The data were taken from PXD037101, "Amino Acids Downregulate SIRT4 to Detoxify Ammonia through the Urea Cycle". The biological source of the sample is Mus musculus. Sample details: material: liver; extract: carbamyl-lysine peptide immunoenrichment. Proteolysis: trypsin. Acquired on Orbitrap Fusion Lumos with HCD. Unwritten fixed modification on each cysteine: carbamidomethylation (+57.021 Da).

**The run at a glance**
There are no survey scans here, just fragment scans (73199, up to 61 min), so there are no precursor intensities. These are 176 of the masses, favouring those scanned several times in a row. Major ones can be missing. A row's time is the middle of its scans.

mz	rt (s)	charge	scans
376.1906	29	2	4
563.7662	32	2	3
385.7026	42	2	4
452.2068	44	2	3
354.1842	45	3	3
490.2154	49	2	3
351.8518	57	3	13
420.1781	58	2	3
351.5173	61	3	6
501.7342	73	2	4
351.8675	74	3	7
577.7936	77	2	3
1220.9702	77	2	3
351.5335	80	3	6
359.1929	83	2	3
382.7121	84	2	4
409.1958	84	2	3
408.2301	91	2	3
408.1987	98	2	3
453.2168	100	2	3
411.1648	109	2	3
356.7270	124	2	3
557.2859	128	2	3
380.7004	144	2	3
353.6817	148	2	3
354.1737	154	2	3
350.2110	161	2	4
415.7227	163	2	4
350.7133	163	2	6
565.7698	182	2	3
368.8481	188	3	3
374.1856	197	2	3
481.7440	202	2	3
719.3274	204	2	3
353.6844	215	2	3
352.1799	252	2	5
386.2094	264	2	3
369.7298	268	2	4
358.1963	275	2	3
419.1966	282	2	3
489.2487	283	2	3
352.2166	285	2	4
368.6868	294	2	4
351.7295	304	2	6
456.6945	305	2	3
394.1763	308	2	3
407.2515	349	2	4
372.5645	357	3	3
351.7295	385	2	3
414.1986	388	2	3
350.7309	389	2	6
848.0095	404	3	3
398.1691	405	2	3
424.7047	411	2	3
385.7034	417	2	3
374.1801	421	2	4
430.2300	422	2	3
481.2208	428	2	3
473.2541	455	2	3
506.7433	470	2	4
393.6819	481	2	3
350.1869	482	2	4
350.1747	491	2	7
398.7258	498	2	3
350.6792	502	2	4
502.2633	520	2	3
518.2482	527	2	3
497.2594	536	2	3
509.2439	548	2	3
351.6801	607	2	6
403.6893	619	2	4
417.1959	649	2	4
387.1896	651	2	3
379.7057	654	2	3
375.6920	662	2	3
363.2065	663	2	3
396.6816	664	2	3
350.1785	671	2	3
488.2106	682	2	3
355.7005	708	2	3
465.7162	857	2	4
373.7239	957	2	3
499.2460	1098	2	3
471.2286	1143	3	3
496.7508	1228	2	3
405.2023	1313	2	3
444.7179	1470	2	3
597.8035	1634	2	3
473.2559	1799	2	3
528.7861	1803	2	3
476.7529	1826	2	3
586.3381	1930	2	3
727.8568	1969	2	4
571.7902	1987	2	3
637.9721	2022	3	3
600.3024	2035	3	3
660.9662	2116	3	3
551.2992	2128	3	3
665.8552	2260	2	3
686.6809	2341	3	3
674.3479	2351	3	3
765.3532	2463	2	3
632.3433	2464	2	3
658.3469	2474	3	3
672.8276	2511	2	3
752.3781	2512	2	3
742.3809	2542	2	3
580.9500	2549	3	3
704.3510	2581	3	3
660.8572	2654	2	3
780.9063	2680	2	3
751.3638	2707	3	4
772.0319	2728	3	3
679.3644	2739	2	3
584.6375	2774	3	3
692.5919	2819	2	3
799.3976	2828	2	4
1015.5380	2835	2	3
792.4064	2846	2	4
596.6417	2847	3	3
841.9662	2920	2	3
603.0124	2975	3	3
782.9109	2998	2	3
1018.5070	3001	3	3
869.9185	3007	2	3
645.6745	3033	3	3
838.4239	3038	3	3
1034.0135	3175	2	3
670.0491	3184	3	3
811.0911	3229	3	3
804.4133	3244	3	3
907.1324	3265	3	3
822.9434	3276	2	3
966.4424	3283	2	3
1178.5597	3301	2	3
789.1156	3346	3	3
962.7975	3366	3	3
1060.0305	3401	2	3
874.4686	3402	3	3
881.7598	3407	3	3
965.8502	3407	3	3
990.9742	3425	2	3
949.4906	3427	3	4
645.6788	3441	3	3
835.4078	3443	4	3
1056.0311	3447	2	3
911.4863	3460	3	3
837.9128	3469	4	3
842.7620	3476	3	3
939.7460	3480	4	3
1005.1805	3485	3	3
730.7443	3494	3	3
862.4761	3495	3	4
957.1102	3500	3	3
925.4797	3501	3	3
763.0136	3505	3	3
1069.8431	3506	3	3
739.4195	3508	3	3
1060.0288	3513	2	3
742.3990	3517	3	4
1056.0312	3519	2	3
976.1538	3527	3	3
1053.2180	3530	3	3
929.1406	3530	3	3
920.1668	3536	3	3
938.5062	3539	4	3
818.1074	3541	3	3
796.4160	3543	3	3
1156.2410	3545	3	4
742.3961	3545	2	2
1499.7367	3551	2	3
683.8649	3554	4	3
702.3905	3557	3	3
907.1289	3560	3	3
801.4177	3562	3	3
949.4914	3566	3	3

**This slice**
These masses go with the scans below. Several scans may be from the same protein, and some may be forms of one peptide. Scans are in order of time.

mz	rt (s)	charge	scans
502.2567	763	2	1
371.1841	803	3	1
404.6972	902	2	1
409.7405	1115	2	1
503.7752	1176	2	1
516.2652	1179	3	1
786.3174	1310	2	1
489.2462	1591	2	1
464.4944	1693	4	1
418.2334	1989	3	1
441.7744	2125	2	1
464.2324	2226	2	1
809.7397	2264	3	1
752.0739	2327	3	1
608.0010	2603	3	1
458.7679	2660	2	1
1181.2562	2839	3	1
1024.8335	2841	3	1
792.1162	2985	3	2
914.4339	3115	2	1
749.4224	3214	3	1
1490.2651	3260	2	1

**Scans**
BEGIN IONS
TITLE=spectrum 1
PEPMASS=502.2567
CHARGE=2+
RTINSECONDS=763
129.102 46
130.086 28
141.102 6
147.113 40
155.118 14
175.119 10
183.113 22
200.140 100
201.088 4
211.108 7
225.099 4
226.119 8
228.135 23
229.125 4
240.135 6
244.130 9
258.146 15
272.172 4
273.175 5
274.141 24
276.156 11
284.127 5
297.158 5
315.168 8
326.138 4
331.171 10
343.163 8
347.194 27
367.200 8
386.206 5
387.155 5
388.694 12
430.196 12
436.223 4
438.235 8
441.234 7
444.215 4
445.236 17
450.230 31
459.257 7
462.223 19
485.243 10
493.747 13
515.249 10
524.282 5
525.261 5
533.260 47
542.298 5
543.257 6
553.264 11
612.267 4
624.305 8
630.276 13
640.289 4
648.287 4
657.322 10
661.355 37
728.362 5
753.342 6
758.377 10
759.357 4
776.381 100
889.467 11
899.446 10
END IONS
Best candidate: NLDKADAEK, 0.99
Protein: Glucokinase regulatory protein (Gckr, Q91X44)
Identified fragments: y7 776.38, a2 200.14, y5 533.26, y1-H2O 129.10, y1 147.11, y6 661.36, y1-NH3 130.09, y3 347.19, b2 228.14, y4 462.22, y8++ 445.24, y2-H2O 258.15, precursor-NH3++ 493.75, int DKAD 430.20, y7++ 388.69, y8 889.47, y2 276.16, y5-H2O 515.25, y7-H2O 758.38, b6 657.32, int DK 244.13, b3 343.16, a3 315.17, b2-NH3 211.11, b5 542.30, int ADAE 387.16, b7 728.36, int KADA 386.21, b5-H2O 524.28, int AE 201.09, y4-H2O 444.22, b3-NH3 326.14, y7-NH3 759.36

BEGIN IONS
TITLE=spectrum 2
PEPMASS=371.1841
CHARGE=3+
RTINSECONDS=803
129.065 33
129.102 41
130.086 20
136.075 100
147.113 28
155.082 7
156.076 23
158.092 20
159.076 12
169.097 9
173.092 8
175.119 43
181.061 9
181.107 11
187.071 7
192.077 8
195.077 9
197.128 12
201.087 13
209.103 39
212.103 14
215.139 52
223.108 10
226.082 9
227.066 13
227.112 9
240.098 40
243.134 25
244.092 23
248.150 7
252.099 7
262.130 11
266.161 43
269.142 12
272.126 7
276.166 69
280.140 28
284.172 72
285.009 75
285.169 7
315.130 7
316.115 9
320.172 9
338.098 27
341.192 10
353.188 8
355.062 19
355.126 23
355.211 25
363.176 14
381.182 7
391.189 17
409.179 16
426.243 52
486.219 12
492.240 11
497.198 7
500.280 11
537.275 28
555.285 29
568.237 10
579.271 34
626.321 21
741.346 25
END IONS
Best candidate: LEQDAEAAHK, 0.99
Protein: Hydroxyproline dehydrogenase (Prodh2, Q8VCZ9)
Identified fragments: y2 284.17, a2 215.14, y4 426.24, y2-H2O 266.16, y1-H2O 129.10, y5 555.29, y1 147.11, y5-H2O 537.28, int AAH 280.14, y3 355.21, b2 243.13, y7 741.35, y6 626.32, y1-NH3 130.09, y5-H2O++ 269.14, b4 486.22, int DAE 316.12, b3-H2O 353.19, int QDA 315.13, int AEA 272.13

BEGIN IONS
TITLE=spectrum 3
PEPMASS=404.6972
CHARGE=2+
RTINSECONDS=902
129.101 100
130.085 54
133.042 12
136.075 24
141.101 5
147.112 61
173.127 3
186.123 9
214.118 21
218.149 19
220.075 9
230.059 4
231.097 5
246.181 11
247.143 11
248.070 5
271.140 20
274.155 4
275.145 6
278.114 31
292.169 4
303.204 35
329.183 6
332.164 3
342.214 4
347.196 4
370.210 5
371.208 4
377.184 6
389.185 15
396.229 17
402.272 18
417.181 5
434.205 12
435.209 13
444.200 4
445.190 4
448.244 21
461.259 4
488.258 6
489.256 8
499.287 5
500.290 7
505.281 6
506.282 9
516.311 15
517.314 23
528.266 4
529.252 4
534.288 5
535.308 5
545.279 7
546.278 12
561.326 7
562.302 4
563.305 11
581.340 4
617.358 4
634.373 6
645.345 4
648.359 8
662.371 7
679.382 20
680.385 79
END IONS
Best candidate: CSITEAK, 0.99
Protein: Glucokinase regulatory protein (Gckr, Q91X44)
Identified fragments: y1-H2O 129.10, y1 147.11, y1-NH3 130.09, y4 448.24, y2 218.15, a1 133.04, a2 220.08, y6 648.36, y5 561.33, y3-H2O 329.18, b2 248.07, y3 347.20, b2-H2O 230.06
Likely interfering peptide: KYNVGVK [z=2] - y2 246.18, b2 292.17, y3 303.20, y4 402.27, b4 505.28, b5 562.30, y6 679.38

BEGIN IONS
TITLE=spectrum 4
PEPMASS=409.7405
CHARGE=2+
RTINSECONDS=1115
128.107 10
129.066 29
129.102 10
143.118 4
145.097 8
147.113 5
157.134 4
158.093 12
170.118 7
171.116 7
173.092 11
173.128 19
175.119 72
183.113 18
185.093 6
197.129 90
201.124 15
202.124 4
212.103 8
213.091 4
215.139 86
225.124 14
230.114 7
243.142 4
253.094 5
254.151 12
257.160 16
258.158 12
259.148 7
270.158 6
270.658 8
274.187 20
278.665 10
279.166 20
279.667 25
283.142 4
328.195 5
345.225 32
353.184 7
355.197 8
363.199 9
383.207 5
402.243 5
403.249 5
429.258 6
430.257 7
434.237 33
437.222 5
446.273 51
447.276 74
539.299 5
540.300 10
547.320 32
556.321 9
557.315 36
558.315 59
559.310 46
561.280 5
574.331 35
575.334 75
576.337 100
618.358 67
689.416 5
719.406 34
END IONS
Best candidate: VTALASTR, 0.99
Protein: Hydroxyproline dehydrogenase (Prodh2, Q8VCZ9)
Identified fragments: y1 175.12, y6 618.36, y7 719.41, y4 434.24, y5 547.32, a2 173.13, b2-H2O 183.11, b2 201.12, y1-NH3 158.09, y2-H2O 258.16, b3-H2O 254.15, y3 363.20

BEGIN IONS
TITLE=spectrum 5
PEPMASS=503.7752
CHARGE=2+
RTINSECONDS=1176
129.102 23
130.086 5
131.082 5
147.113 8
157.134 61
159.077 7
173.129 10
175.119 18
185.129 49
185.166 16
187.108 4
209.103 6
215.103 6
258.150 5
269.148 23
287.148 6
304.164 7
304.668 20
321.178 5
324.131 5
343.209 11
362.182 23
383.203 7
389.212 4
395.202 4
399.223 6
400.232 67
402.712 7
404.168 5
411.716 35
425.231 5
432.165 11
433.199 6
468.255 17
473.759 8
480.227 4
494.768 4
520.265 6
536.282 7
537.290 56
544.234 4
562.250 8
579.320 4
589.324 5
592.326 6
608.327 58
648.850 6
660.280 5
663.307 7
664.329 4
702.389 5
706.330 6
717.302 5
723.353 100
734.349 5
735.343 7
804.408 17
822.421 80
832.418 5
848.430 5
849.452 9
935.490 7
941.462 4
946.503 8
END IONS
Best candidate: ALVDAHGPAR, 0.99
Protein: Hydroxyproline dehydrogenase (Prodh2, Q8VCZ9)
Identified fragments: y7 723.35, y8 822.42, y4 400.23, a2 157.13, y6 608.33, y5 537.29, b2 185.13, y8++ 411.72, y7++ 362.18, y5++ 269.15, y6++ 304.67, y1 175.12, y8-H2O 804.41, y9++ 468.26, y3 343.21, y8-H2O++ 402.71, y4-NH3 383.20, b6++ 304.16, b4 399.22, y7-NH3 706.33, int AH 209.10, y5-NH3 520.27, int VD 215.10, int DAH 324.13, int VD-CO 187.11, precursor-H2O++ 494.77

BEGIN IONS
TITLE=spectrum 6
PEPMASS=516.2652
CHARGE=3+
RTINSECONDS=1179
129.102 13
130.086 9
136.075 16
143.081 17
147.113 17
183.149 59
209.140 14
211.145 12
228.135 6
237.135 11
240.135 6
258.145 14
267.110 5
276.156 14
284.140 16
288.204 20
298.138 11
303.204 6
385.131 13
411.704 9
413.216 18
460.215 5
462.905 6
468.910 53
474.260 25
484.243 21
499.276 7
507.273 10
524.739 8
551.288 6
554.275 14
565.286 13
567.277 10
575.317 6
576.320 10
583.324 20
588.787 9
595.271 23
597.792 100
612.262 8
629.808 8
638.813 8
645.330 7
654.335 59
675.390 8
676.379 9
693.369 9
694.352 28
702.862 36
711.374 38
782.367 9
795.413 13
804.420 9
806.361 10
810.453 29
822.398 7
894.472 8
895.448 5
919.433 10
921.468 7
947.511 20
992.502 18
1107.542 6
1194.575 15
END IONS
Best candidate: AAPISCHVQVAHEK, 0.99
Protein: Glucokinase regulatory protein (Gckr, Q91X44)
Identified fragments: y10++ 597.79, int PI-CO 183.15, y11++ 654.34, y12+++ 468.91, y6 711.37, y12++ 702.86, y7 810.45, y6-NH3 694.35, y8++ 474.26, int PISCH 595.27, y5 583.32, y8 947.51, y3 413.22, b2 143.08, y1 147.11, y10 1194.58, y2 276.16, y2-H2O 258.15, y9++ 554.28, int HV-CO 209.14, int SCH 385.13, y1-H2O 129.10, int PI 211.15, int HV 237.14, y6-H2O 693.37, y10-H2O++ 588.79, y1-NH3 130.09, y11-H2O++ 645.33, int VQ 228.14, y9 1107.54, b3 240.14, int HE 267.11

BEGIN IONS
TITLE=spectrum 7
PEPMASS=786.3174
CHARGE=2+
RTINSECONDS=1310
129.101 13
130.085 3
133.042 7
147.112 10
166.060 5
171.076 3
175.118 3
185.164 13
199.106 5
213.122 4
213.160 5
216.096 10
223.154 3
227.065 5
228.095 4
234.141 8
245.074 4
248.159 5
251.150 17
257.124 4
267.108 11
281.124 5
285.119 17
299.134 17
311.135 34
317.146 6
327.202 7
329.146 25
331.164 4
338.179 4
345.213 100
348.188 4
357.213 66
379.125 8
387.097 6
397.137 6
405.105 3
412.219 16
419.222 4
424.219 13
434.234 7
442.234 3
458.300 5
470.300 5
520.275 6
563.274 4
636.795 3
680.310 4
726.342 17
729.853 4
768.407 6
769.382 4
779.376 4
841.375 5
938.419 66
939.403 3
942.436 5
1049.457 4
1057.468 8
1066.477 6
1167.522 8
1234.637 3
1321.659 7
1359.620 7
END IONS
Best candidate: EDCTQPDYEATSR, 0.99
Protein: Hydroxyproline dehydrogenase (Prodh2, Q8VCZ9)
Identified fragments: y8 938.42, y6 726.34, y10 1167.52, immonium C(cam) 133.04, y4 434.23, y9 1066.48, b3-H2O 387.10, b2-H2O 227.07, y7 841.38, y9-NH3 1049.46, y5 563.27, b2 245.07, b3 405.11, y1 175.12

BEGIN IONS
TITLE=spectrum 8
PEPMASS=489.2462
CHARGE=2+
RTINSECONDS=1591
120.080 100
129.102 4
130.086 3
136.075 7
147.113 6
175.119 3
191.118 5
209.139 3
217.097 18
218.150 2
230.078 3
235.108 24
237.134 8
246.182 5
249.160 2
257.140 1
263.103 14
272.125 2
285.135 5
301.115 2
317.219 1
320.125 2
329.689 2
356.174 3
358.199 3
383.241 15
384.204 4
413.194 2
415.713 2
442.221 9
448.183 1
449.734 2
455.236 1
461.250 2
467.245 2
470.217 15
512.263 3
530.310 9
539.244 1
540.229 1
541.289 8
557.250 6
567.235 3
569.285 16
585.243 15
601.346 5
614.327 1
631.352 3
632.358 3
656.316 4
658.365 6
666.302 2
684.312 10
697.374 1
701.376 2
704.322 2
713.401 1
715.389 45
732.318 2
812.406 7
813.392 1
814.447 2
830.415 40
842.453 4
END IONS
Best candidate: FDGGAFHVK, 0.99
Protein: Hydroxyproline dehydrogenase (Prodh2, Q8VCZ9)
Identified fragments: immonium F 120.08, y7 715.39, y8 830.42, a2 235.11, y3 383.24, b2 263.10, y4 530.31, int HV 237.13, y8-H2O 812.41, y6 658.37, y1 147.11, y2 246.18, int FH 285.14, y5 601.35, y1-H2O 129.10, int FHV 384.20, y1-NH3 130.09, y7++ 358.20, int HV-CO 209.14, int DGG 230.08, int AFH 356.17, int GAFH 413.19, int DGGA 301.12, y6++ 329.69, y8++ 415.71, b7 732.32, b3 320.13, int FH-CO 257.14, y8-NH3 813.39, b5 448.18

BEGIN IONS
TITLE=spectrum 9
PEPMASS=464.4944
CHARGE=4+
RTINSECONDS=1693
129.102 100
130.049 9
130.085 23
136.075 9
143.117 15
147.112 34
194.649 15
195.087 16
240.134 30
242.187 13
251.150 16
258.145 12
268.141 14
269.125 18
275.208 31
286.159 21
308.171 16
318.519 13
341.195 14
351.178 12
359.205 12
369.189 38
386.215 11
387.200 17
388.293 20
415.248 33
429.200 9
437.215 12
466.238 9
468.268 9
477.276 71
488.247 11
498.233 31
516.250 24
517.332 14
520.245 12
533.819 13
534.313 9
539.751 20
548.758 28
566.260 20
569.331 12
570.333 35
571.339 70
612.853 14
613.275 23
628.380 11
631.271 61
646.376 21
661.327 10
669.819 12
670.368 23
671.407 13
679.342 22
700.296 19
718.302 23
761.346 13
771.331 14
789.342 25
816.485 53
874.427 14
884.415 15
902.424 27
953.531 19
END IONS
Best candidate: ERTEDSALHGIEELKK, 0.99
Protein: Glucokinase regulatory protein (Gckr, Q91X44)
Identified fragments: y1-H2O 129.10, y8++ 477.28, b5 631.27, y7 816.49, b3-H2O 369.19, y1 147.11, y2 275.21, b4-H2O 498.23, b10++ 548.76, b8 902.42, b7 789.34, y12++ 670.37, y1-NH3 130.09, b6 718.30, y5 646.38, b10-H2O++ 539.75, y3 388.29, b6-H2O 700.30, b2-NH3 269.13, b3 387.20, int LHG 308.17, int LH 251.15, int HG 195.09, b8-H2O 884.42, y3++ 194.65, b2-H2O 268.14, y11++ 612.85, b7-H2O 771.33, a8 874.43, y4 517.33, a7 761.35, y8+++ 318.52, y9++ 533.82, int LK 242.19, b9++ 520.25, y10++ 569.33, a3 359.21, b12++ 669.82, int HGIE 437.22, int GIEE 429.20, y8-H2O++ 468.27

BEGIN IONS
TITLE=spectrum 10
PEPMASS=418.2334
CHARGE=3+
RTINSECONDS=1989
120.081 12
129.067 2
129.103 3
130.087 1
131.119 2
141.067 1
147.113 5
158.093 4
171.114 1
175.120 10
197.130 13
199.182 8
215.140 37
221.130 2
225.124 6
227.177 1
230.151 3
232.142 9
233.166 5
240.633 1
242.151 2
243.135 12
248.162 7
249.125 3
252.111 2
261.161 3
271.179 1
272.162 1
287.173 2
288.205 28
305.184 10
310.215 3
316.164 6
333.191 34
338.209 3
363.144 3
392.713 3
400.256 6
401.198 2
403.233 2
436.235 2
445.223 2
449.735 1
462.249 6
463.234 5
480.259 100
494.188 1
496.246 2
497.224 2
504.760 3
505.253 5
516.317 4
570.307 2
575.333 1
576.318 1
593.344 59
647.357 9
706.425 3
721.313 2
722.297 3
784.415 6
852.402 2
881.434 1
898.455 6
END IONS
Best candidate: ILQNHMLDLR, 0.99
Protein: Glucokinase regulatory protein (Gckr, Q91X44)
Identified fragments: y2 288.21, y1 175.12, y5 647.36, a2 199.18, y7 898.46, y6 784.42, y8-NH3++ 505.25, y4 516.32, y1-NH3 158.09, y6++ 392.71, y8-H2O++ 504.76, b3-NH3 338.21, y9++ 570.31, y3 403.23, y2-NH3 271.18, y7-NH3 881.43, b2 227.18, y7++ 449.74

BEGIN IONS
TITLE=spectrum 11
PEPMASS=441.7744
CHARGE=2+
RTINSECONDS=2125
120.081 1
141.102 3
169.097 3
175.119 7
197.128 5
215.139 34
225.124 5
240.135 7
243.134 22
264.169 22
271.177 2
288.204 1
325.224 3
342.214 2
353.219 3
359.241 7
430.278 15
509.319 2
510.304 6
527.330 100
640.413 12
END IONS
Best candidate: ELIPAAIR, 0.99
Protein: N-acetyltransferase family 8 member 2 (Nat8f2, Q8CHQ9)
Identified fragments: y5 527.33, a2 215.14, y5++ 264.17, b2 243.13, y4 430.28, y6 640.41, y1 175.12, y3 359.24, int PAA 240.14, y5-NH3 510.30, b2-H2O 225.12, int PA 169.10, int IPAA 353.22, int PA-CO 141.10, y2-NH3 271.18, y3-NH3 342.21, y2 288.20

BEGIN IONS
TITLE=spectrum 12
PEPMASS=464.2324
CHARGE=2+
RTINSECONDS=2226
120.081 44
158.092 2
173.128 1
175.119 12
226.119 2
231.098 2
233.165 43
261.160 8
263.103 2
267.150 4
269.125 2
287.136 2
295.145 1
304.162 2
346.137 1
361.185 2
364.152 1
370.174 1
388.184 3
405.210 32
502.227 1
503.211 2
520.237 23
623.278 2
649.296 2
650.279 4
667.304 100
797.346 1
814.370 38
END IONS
Best candidate: LFFDTER, 0.99
Protein: 5-hydroxyisourate hydrolase (Urah, Q9CRB3)
Identified fragments: y5 667.30, immonium F 120.08, a2 233.17, y6 814.37, y3 405.21, y4 520.24, y1 175.12, b2 261.16, y5-NH3 650.28, int FF-CO 267.15, y3-NH3 388.18, y5-H2O 649.30, y4-NH3 503.21, int FD 263.10, y2-NH3 287.14, int TE 231.10, y2 304.16, y1-NH3 158.09, y4-H2O 502.23, int FDT 364.15, int FDT-H2O 346.14, y6-NH3 797.35, int FF 295.15

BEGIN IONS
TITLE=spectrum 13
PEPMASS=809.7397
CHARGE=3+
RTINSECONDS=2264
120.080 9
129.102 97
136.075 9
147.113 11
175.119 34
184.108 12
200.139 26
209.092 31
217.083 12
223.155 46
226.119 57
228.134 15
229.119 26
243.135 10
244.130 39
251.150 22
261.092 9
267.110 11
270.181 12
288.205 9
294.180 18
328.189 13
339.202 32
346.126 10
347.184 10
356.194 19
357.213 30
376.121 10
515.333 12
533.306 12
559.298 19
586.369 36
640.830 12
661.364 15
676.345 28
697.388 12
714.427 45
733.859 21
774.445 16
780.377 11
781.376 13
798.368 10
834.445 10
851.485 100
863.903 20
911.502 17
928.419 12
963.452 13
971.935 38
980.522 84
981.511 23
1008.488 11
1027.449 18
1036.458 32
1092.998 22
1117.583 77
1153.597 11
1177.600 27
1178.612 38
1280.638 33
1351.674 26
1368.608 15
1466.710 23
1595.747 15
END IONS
Best candidate: NLQLSCLSTEQNQHLQASLSR, 0.90
Protein: Hydroxyproline dehydrogenase (Prodh2, Q8VCZ9)
Identified fragments: y1 175.12, a2 200.14, b3 356.19, y8 911.50, y7 774.45, y6 661.36, b2 228.13, y5 533.31, y10 1153.60

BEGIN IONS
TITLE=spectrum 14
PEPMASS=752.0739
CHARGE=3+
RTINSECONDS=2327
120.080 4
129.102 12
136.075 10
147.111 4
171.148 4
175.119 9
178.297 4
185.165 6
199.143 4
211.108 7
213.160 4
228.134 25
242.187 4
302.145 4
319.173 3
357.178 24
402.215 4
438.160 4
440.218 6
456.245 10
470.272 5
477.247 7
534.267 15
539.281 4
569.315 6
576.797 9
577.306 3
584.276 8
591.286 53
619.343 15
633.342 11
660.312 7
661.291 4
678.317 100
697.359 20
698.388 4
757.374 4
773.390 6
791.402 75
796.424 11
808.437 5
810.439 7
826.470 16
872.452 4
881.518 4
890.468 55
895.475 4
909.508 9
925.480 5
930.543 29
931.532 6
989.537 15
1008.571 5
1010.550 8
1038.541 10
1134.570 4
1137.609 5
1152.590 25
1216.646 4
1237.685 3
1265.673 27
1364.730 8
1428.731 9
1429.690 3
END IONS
Best candidate: VQEVLKEPDGGLVVLSGGGTSGR, 0.99
Protein: Glucokinase regulatory protein (Gckr, Q91X44)
Identified fragments: y8 678.32, y9 791.40, y10 890.47, y7 591.29, b12 1265.67, b11 1152.59, b2 228.13, b3 357.18, b7 826.47, y6 534.27, y11 989.54, b12++ 633.34, b9 1038.54, b4 456.25, y16 1428.73, y1 175.12, b11++ 576.80, b13 1364.73, a9 1010.55, b2-NH3 211.11, y8-H2O 660.31, y5 477.25, int PDGGL 440.22, int VL-CO 185.17, y9-H2O 773.39, int VL 213.16, b10-H2O++ 539.28, y3-NH3 302.15, int VV-CO 171.15, y10-H2O 872.45, int LK 242.19, int VV 199.14, b11-H2O 1134.57, y8-NH3 661.29, y4-H2O 402.22, a12 1237.69, y3 319.17

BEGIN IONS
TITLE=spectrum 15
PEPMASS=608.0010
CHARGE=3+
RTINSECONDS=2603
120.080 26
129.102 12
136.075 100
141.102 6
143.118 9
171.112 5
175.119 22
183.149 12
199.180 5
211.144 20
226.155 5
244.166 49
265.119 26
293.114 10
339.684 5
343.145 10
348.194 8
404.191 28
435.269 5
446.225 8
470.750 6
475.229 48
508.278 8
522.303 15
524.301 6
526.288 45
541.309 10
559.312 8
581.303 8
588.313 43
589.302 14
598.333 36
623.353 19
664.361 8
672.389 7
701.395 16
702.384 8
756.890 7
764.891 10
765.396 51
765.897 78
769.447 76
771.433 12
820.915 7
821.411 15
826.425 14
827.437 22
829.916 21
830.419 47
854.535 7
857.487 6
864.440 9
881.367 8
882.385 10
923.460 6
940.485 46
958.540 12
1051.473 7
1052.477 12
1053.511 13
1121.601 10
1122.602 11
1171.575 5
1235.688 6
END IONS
Best candidate: GLGQKPLYTYLIAGGDR, 0.99
Protein: Glucokinase regulatory protein (Gckr, Q91X44)
Identified fragments: immonium Y 136.08, y5 475.23, y6 588.31, y4 404.19, y1 175.12, y7 701.40, b9 958.54, b10 isotope 1122.60, b10 1121.60, a2 143.12, y8 864.44, b8 857.49, b2 171.11
Likely interfering peptide: YESDRTELGFTSFIR [z=3] - b2 293.11, y3 435.27, y4 522.30, y5 623.35, y7 827.44, b7 881.37, b9 1051.47

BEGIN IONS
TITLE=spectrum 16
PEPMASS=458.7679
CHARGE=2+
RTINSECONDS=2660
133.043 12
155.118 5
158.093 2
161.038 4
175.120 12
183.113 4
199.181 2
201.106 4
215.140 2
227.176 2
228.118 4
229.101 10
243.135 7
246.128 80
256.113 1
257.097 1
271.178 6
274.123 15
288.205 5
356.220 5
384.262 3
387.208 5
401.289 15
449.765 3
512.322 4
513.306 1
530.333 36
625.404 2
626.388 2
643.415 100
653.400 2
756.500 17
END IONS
Best candidate: CLLEILR, 0.99
Protein: Glucokinase regulatory protein (Gckr, Q91X44)
Identified fragments: y5 643.42, a2 246.13, y4 530.33, y6 756.50, y3 401.29, b2 274.12, y1 175.12, a1 133.04, int LE 243.14, y2-NH3 271.18, int LLE 356.22, y2 288.21, b3 387.21, y4-H2O 512.32, precursor-H2O++ 449.77, y3-NH3 384.26, y5-NH3 626.39, int LL 227.18, int LL-CO 199.18, int LE-CO 215.14, y1-NH3 158.09, y5-H2O 625.40, b2-H2O 256.11, y4-NH3 513.31

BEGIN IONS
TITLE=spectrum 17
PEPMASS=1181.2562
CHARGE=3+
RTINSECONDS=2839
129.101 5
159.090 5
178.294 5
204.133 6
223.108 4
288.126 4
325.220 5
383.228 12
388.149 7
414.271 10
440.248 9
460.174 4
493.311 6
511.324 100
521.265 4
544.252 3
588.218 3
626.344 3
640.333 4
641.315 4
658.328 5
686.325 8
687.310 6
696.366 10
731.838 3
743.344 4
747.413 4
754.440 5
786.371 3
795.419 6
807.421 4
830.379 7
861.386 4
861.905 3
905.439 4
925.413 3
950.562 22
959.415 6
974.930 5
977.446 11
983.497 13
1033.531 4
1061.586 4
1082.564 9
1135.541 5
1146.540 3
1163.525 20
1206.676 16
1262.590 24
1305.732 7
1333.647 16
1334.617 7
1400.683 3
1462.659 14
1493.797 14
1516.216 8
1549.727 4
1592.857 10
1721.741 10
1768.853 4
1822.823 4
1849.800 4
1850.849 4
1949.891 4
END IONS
Best candidate: SYLNAHGSFWVAESGDQVVGMVGAQPVKDPPLGK as its M+1 isotope, 0.99
Protein: N-acetyltransferase family 8 member 2 (Nat8f2, Q8CHQ9)
Identified fragments: y5 511.32, b11 1262.59, y9 950.56, b10 1163.53, b12 1333.65, y12 1206.68, b13 1462.66, y15 1493.80, b9 977.45, y4 414.27, b16 1721.74, y16 1592.86, int PVKD 440.25, b6 686.33, y13 1305.73, b8 830.38, y2 204.13, immonium W 159.09, y7 754.44, b18++ 974.93, y1-H2O 129.10, b12-H2O++ 658.33, int PVK 325.22, a2 223.11, b17 1849.80, b14 1549.73, y10-NH3 1061.59, b7 743.34, y15++ 747.41, b16++ 861.39, b13++ 731.84, y6 626.34, b17++ 925.41

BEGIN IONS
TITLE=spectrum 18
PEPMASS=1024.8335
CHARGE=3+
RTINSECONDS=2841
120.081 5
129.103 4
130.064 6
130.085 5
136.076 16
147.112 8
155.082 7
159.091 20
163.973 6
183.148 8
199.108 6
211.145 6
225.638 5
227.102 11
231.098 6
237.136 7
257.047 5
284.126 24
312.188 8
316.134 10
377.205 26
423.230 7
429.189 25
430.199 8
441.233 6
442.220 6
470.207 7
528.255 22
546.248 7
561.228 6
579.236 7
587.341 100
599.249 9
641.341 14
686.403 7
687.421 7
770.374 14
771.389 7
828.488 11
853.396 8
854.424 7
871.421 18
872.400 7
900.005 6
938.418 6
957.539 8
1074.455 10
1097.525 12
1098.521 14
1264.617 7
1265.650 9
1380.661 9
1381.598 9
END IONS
Best candidate: YQHVIETPEPGEWELSGYEAAVPITEK, 0.99
Protein: Glucokinase regulatory protein (Gckr, Q91X44)
Identified fragments: y5 587.34, y3 377.21, b3 429.19, int EPG 284.13, b4 528.26, immonium W 159.09, b7 871.42, immonium Y 136.08, b5 641.34, b9 isotope 1098.52, b6 770.37, b9 1097.53, int PE 227.10, y8 828.49, b12 1380.66, int PGEWE 599.25, y9 957.54, y1 147.11, int PI-CO 183.15, y4-NH3++ 237.14, y6 686.40, int PG 155.08, y23-NH3++ 1264.62, int PGEW 470.21, int PI 211.15, int ET 231.10, int IETP 441.23, int TP 199.11, y1-NH3 130.09, y1-H2O 129.10

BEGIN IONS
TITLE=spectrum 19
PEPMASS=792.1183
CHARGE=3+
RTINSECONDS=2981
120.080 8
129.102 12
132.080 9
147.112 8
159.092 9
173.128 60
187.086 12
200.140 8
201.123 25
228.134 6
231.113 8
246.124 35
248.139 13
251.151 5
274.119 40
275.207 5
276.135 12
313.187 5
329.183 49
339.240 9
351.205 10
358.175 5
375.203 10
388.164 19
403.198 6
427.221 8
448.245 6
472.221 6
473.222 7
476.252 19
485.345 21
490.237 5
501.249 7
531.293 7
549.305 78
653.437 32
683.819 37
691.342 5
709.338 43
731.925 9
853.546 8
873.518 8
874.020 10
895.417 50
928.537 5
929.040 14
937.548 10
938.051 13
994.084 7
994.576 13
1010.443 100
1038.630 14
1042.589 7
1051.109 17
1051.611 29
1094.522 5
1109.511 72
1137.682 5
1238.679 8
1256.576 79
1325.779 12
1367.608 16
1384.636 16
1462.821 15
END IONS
Best candidate: SWNIQALVHSTVGQSLPAPLKK, 0.90
Protein: Glucokinase regulatory protein (Gckr, Q91X44)
Identified fragments: b2 274.12, a2 246.12, y6 653.44, y20++ isotope 1051.61, y4 485.35, b3 388.16, y20++ 1051.11, y14 1462.82, y10 1038.63, y18-NH3++ 929.04, y18++ isotope 938.05, y13 1325.78, y1-H2O 129.10, y17++ isotope 874.02, y18++ 937.55, int PLK 339.24, immonium W 159.09, y14++ 731.93, y17++ 873.52, y8 853.55, y1 147.11, b4 501.25, y20-NH3++ 1042.59, y19++ 994.08, y18-H2O++ 928.54, y11 1137.68, int IQA 313.19, y2 275.21
Likely interfering peptide: SIQFVDWCPTGFK [z=2] - b2 201.12, b3 329.18, y3 351.21, b4 476.25, y5 549.31, y6 709.34, y7 895.42, y8 1010.44, y9 1109.51, y10 1256.58, y11 1384.64

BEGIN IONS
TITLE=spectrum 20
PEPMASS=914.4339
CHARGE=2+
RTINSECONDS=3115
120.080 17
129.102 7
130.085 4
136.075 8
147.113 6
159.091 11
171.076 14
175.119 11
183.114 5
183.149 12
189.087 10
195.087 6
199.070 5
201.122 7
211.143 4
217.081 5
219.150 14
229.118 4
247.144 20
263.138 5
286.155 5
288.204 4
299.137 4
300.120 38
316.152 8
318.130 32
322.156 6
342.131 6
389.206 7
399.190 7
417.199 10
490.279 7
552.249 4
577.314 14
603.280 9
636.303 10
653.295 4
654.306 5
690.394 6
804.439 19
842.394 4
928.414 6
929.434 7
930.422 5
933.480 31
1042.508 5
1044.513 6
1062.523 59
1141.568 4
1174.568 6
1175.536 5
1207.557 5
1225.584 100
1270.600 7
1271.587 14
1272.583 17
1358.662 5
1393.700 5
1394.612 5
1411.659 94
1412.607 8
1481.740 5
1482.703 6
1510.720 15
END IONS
Best candidate: TSEVWYEENLSAMLR, 0.99
Protein: Hydroxyproline dehydrogenase (Prodh2, Q8VCZ9)
Identified fragments: y10 1225.58, y11 1411.66, y9 1062.52, b3-H2O 300.12, b3 318.13, y8 933.48, y7 804.44, y12 1510.72, y5 577.31, b2-H2O 171.08, immonium W 159.09, y1 175.12, b4 417.20, b2 189.09, b5 603.28, immonium Y 136.08, int SEV 316.15, int LS 201.12, y4 490.28, b4-H2O 399.19, y6 690.39, y9-H2O 1044.51, int LS-H2O 183.11, int VW 286.16, int SE 217.08, int SE-H2O 199.07, y2 288.20, int EV 229.12

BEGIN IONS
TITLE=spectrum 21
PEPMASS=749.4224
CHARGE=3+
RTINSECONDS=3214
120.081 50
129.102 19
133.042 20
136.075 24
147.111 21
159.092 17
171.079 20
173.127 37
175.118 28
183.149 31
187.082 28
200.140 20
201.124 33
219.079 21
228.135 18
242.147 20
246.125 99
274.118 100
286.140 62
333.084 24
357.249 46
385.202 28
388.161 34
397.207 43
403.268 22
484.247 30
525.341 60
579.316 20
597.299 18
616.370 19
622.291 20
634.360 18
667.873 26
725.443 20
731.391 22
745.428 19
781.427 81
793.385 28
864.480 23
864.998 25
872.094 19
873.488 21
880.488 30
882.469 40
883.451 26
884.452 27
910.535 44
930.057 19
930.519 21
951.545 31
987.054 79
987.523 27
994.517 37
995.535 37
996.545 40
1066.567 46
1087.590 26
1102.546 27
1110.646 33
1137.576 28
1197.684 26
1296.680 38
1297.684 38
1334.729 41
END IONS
Compared with scan 19, this peptide measures about 128.09 Da lighter. Recurring here: scan 19's b2, b3 and y1. Moved by the same mass: that scan's y4 to 357.25 (y3 here), y6 to 525.34 (y5 here), y8 to 725.44 (y7 here), y10 to 910.54 (y9 here), y13 to 1197.68 (y12 here).
Best candidate: SWNIQALVHSTVGQSLPAPLK, 0.90
Protein: Glucokinase regulatory protein (Gckr, Q91X44)
Identified fragments: b2 274.12, a2 246.13, y19++ 987.05, y5 525.34, y3 357.25, y9 910.54, y13 1334.73, b3 388.16, y11 1110.65, y12 1197.68, y13++ 667.87, y17-NH3++ 865.00, y17-H2O++ 864.48, y1 147.11, y17++ 873.49, y7 725.44, y18++ 930.06, y1-H2O 129.10, immonium W 159.09

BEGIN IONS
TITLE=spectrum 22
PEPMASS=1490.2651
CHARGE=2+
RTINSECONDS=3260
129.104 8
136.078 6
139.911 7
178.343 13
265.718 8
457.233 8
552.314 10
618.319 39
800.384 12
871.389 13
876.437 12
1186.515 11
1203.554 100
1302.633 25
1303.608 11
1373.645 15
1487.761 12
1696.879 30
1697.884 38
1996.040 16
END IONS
Best candidate: NCVGQLQALGLQPLLAVPTEEEPDSTAK as its M+1 isotope, 0.60
Protein: Hydroxyproline dehydrogenase (Prodh2, Q8VCZ9), if the peptide is right
Identified fragments: y11 1203.55, y6 618.32, y16 isotope 1697.88, y16 1696.88, y12 1302.63, y13 1373.65, b7 800.38, y11-NH3 1186.52, y1-H2O 129.10

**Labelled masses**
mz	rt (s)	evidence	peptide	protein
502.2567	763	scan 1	NLDKADAEK	Gckr
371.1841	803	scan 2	LEQDAEAAHK	Prodh2
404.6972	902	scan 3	CSITEAK	Gckr
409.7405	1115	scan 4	VTALASTR	Prodh2
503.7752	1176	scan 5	ALVDAHGPAR	Prodh2
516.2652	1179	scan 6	AAPISCHVQVAHEK	Gckr
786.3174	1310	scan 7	EDCTQPDYEATSR	Prodh2
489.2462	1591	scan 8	FDGGAFHVK	Prodh2
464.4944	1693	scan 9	ERTEDSALHGIEELKK	Gckr
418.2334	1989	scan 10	ILQNHMLDLR	Gckr
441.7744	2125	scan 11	ELIPAAIR	Nat8f2
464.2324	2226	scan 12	LFFDTER	Urah
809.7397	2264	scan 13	NLQLSCLSTEQNQHLQASLSR	Prodh2
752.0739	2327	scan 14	VQEVLKEPDGGLVVLSGGGTSGR	Gckr
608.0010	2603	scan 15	GLGQKPLYTYLIAGGDR	Gckr
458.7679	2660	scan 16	CLLEILR	Gckr
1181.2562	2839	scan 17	SYLNAHGSFWVAESGDQVVGMVGAQPVKDPPLGK as its M+1 isotope	Nat8f2
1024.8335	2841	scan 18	YQHVIETPEPGEWELSGYEAAVPITEK	Gckr
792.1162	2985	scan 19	SWNIQALVHSTVGQSLPAPLKK	Gckr
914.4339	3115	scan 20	TSEVWYEENLSAMLR	Prodh2
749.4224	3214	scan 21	SWNIQALVHSTVGQSLPAPLK	Gckr
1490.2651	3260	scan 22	NCVGQLQALGLQPLLAVPTEEEPDSTAK as its M+1 isotope (uncertain)	Prodh2, if the peptide is right

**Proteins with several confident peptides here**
- Scans 1, 3, 6, 9, 10, 14, 15, 16, 18, 19 and 21: 11 peptides of Glucokinase regulatory protein (Gckr, Q91X44). These scans cover residues 7-33, 40-48, 90-112, 127-143, 150-165, 291-297, 430-451, 500-509, 554-567 and 582-588 of its 623 residues.
- Scans 2, 4, 5, 7, 8, 13 and 20: 7 peptides of Hydroxyproline dehydrogenase (Prodh2, Q8VCZ9). These scans cover residues 24-32, 123-137, 144-153, 161-168, 200-220, 284-293 and 321-333 of its 456 residues. Scan 22 may belong here too.
- Scans 11 and 17: 2 peptides of N-acetyltransferase family 8 member 2 (Nat8f2, Q8CHQ9). These scans cover residues 27-34 and 100-133 of its 238 residues.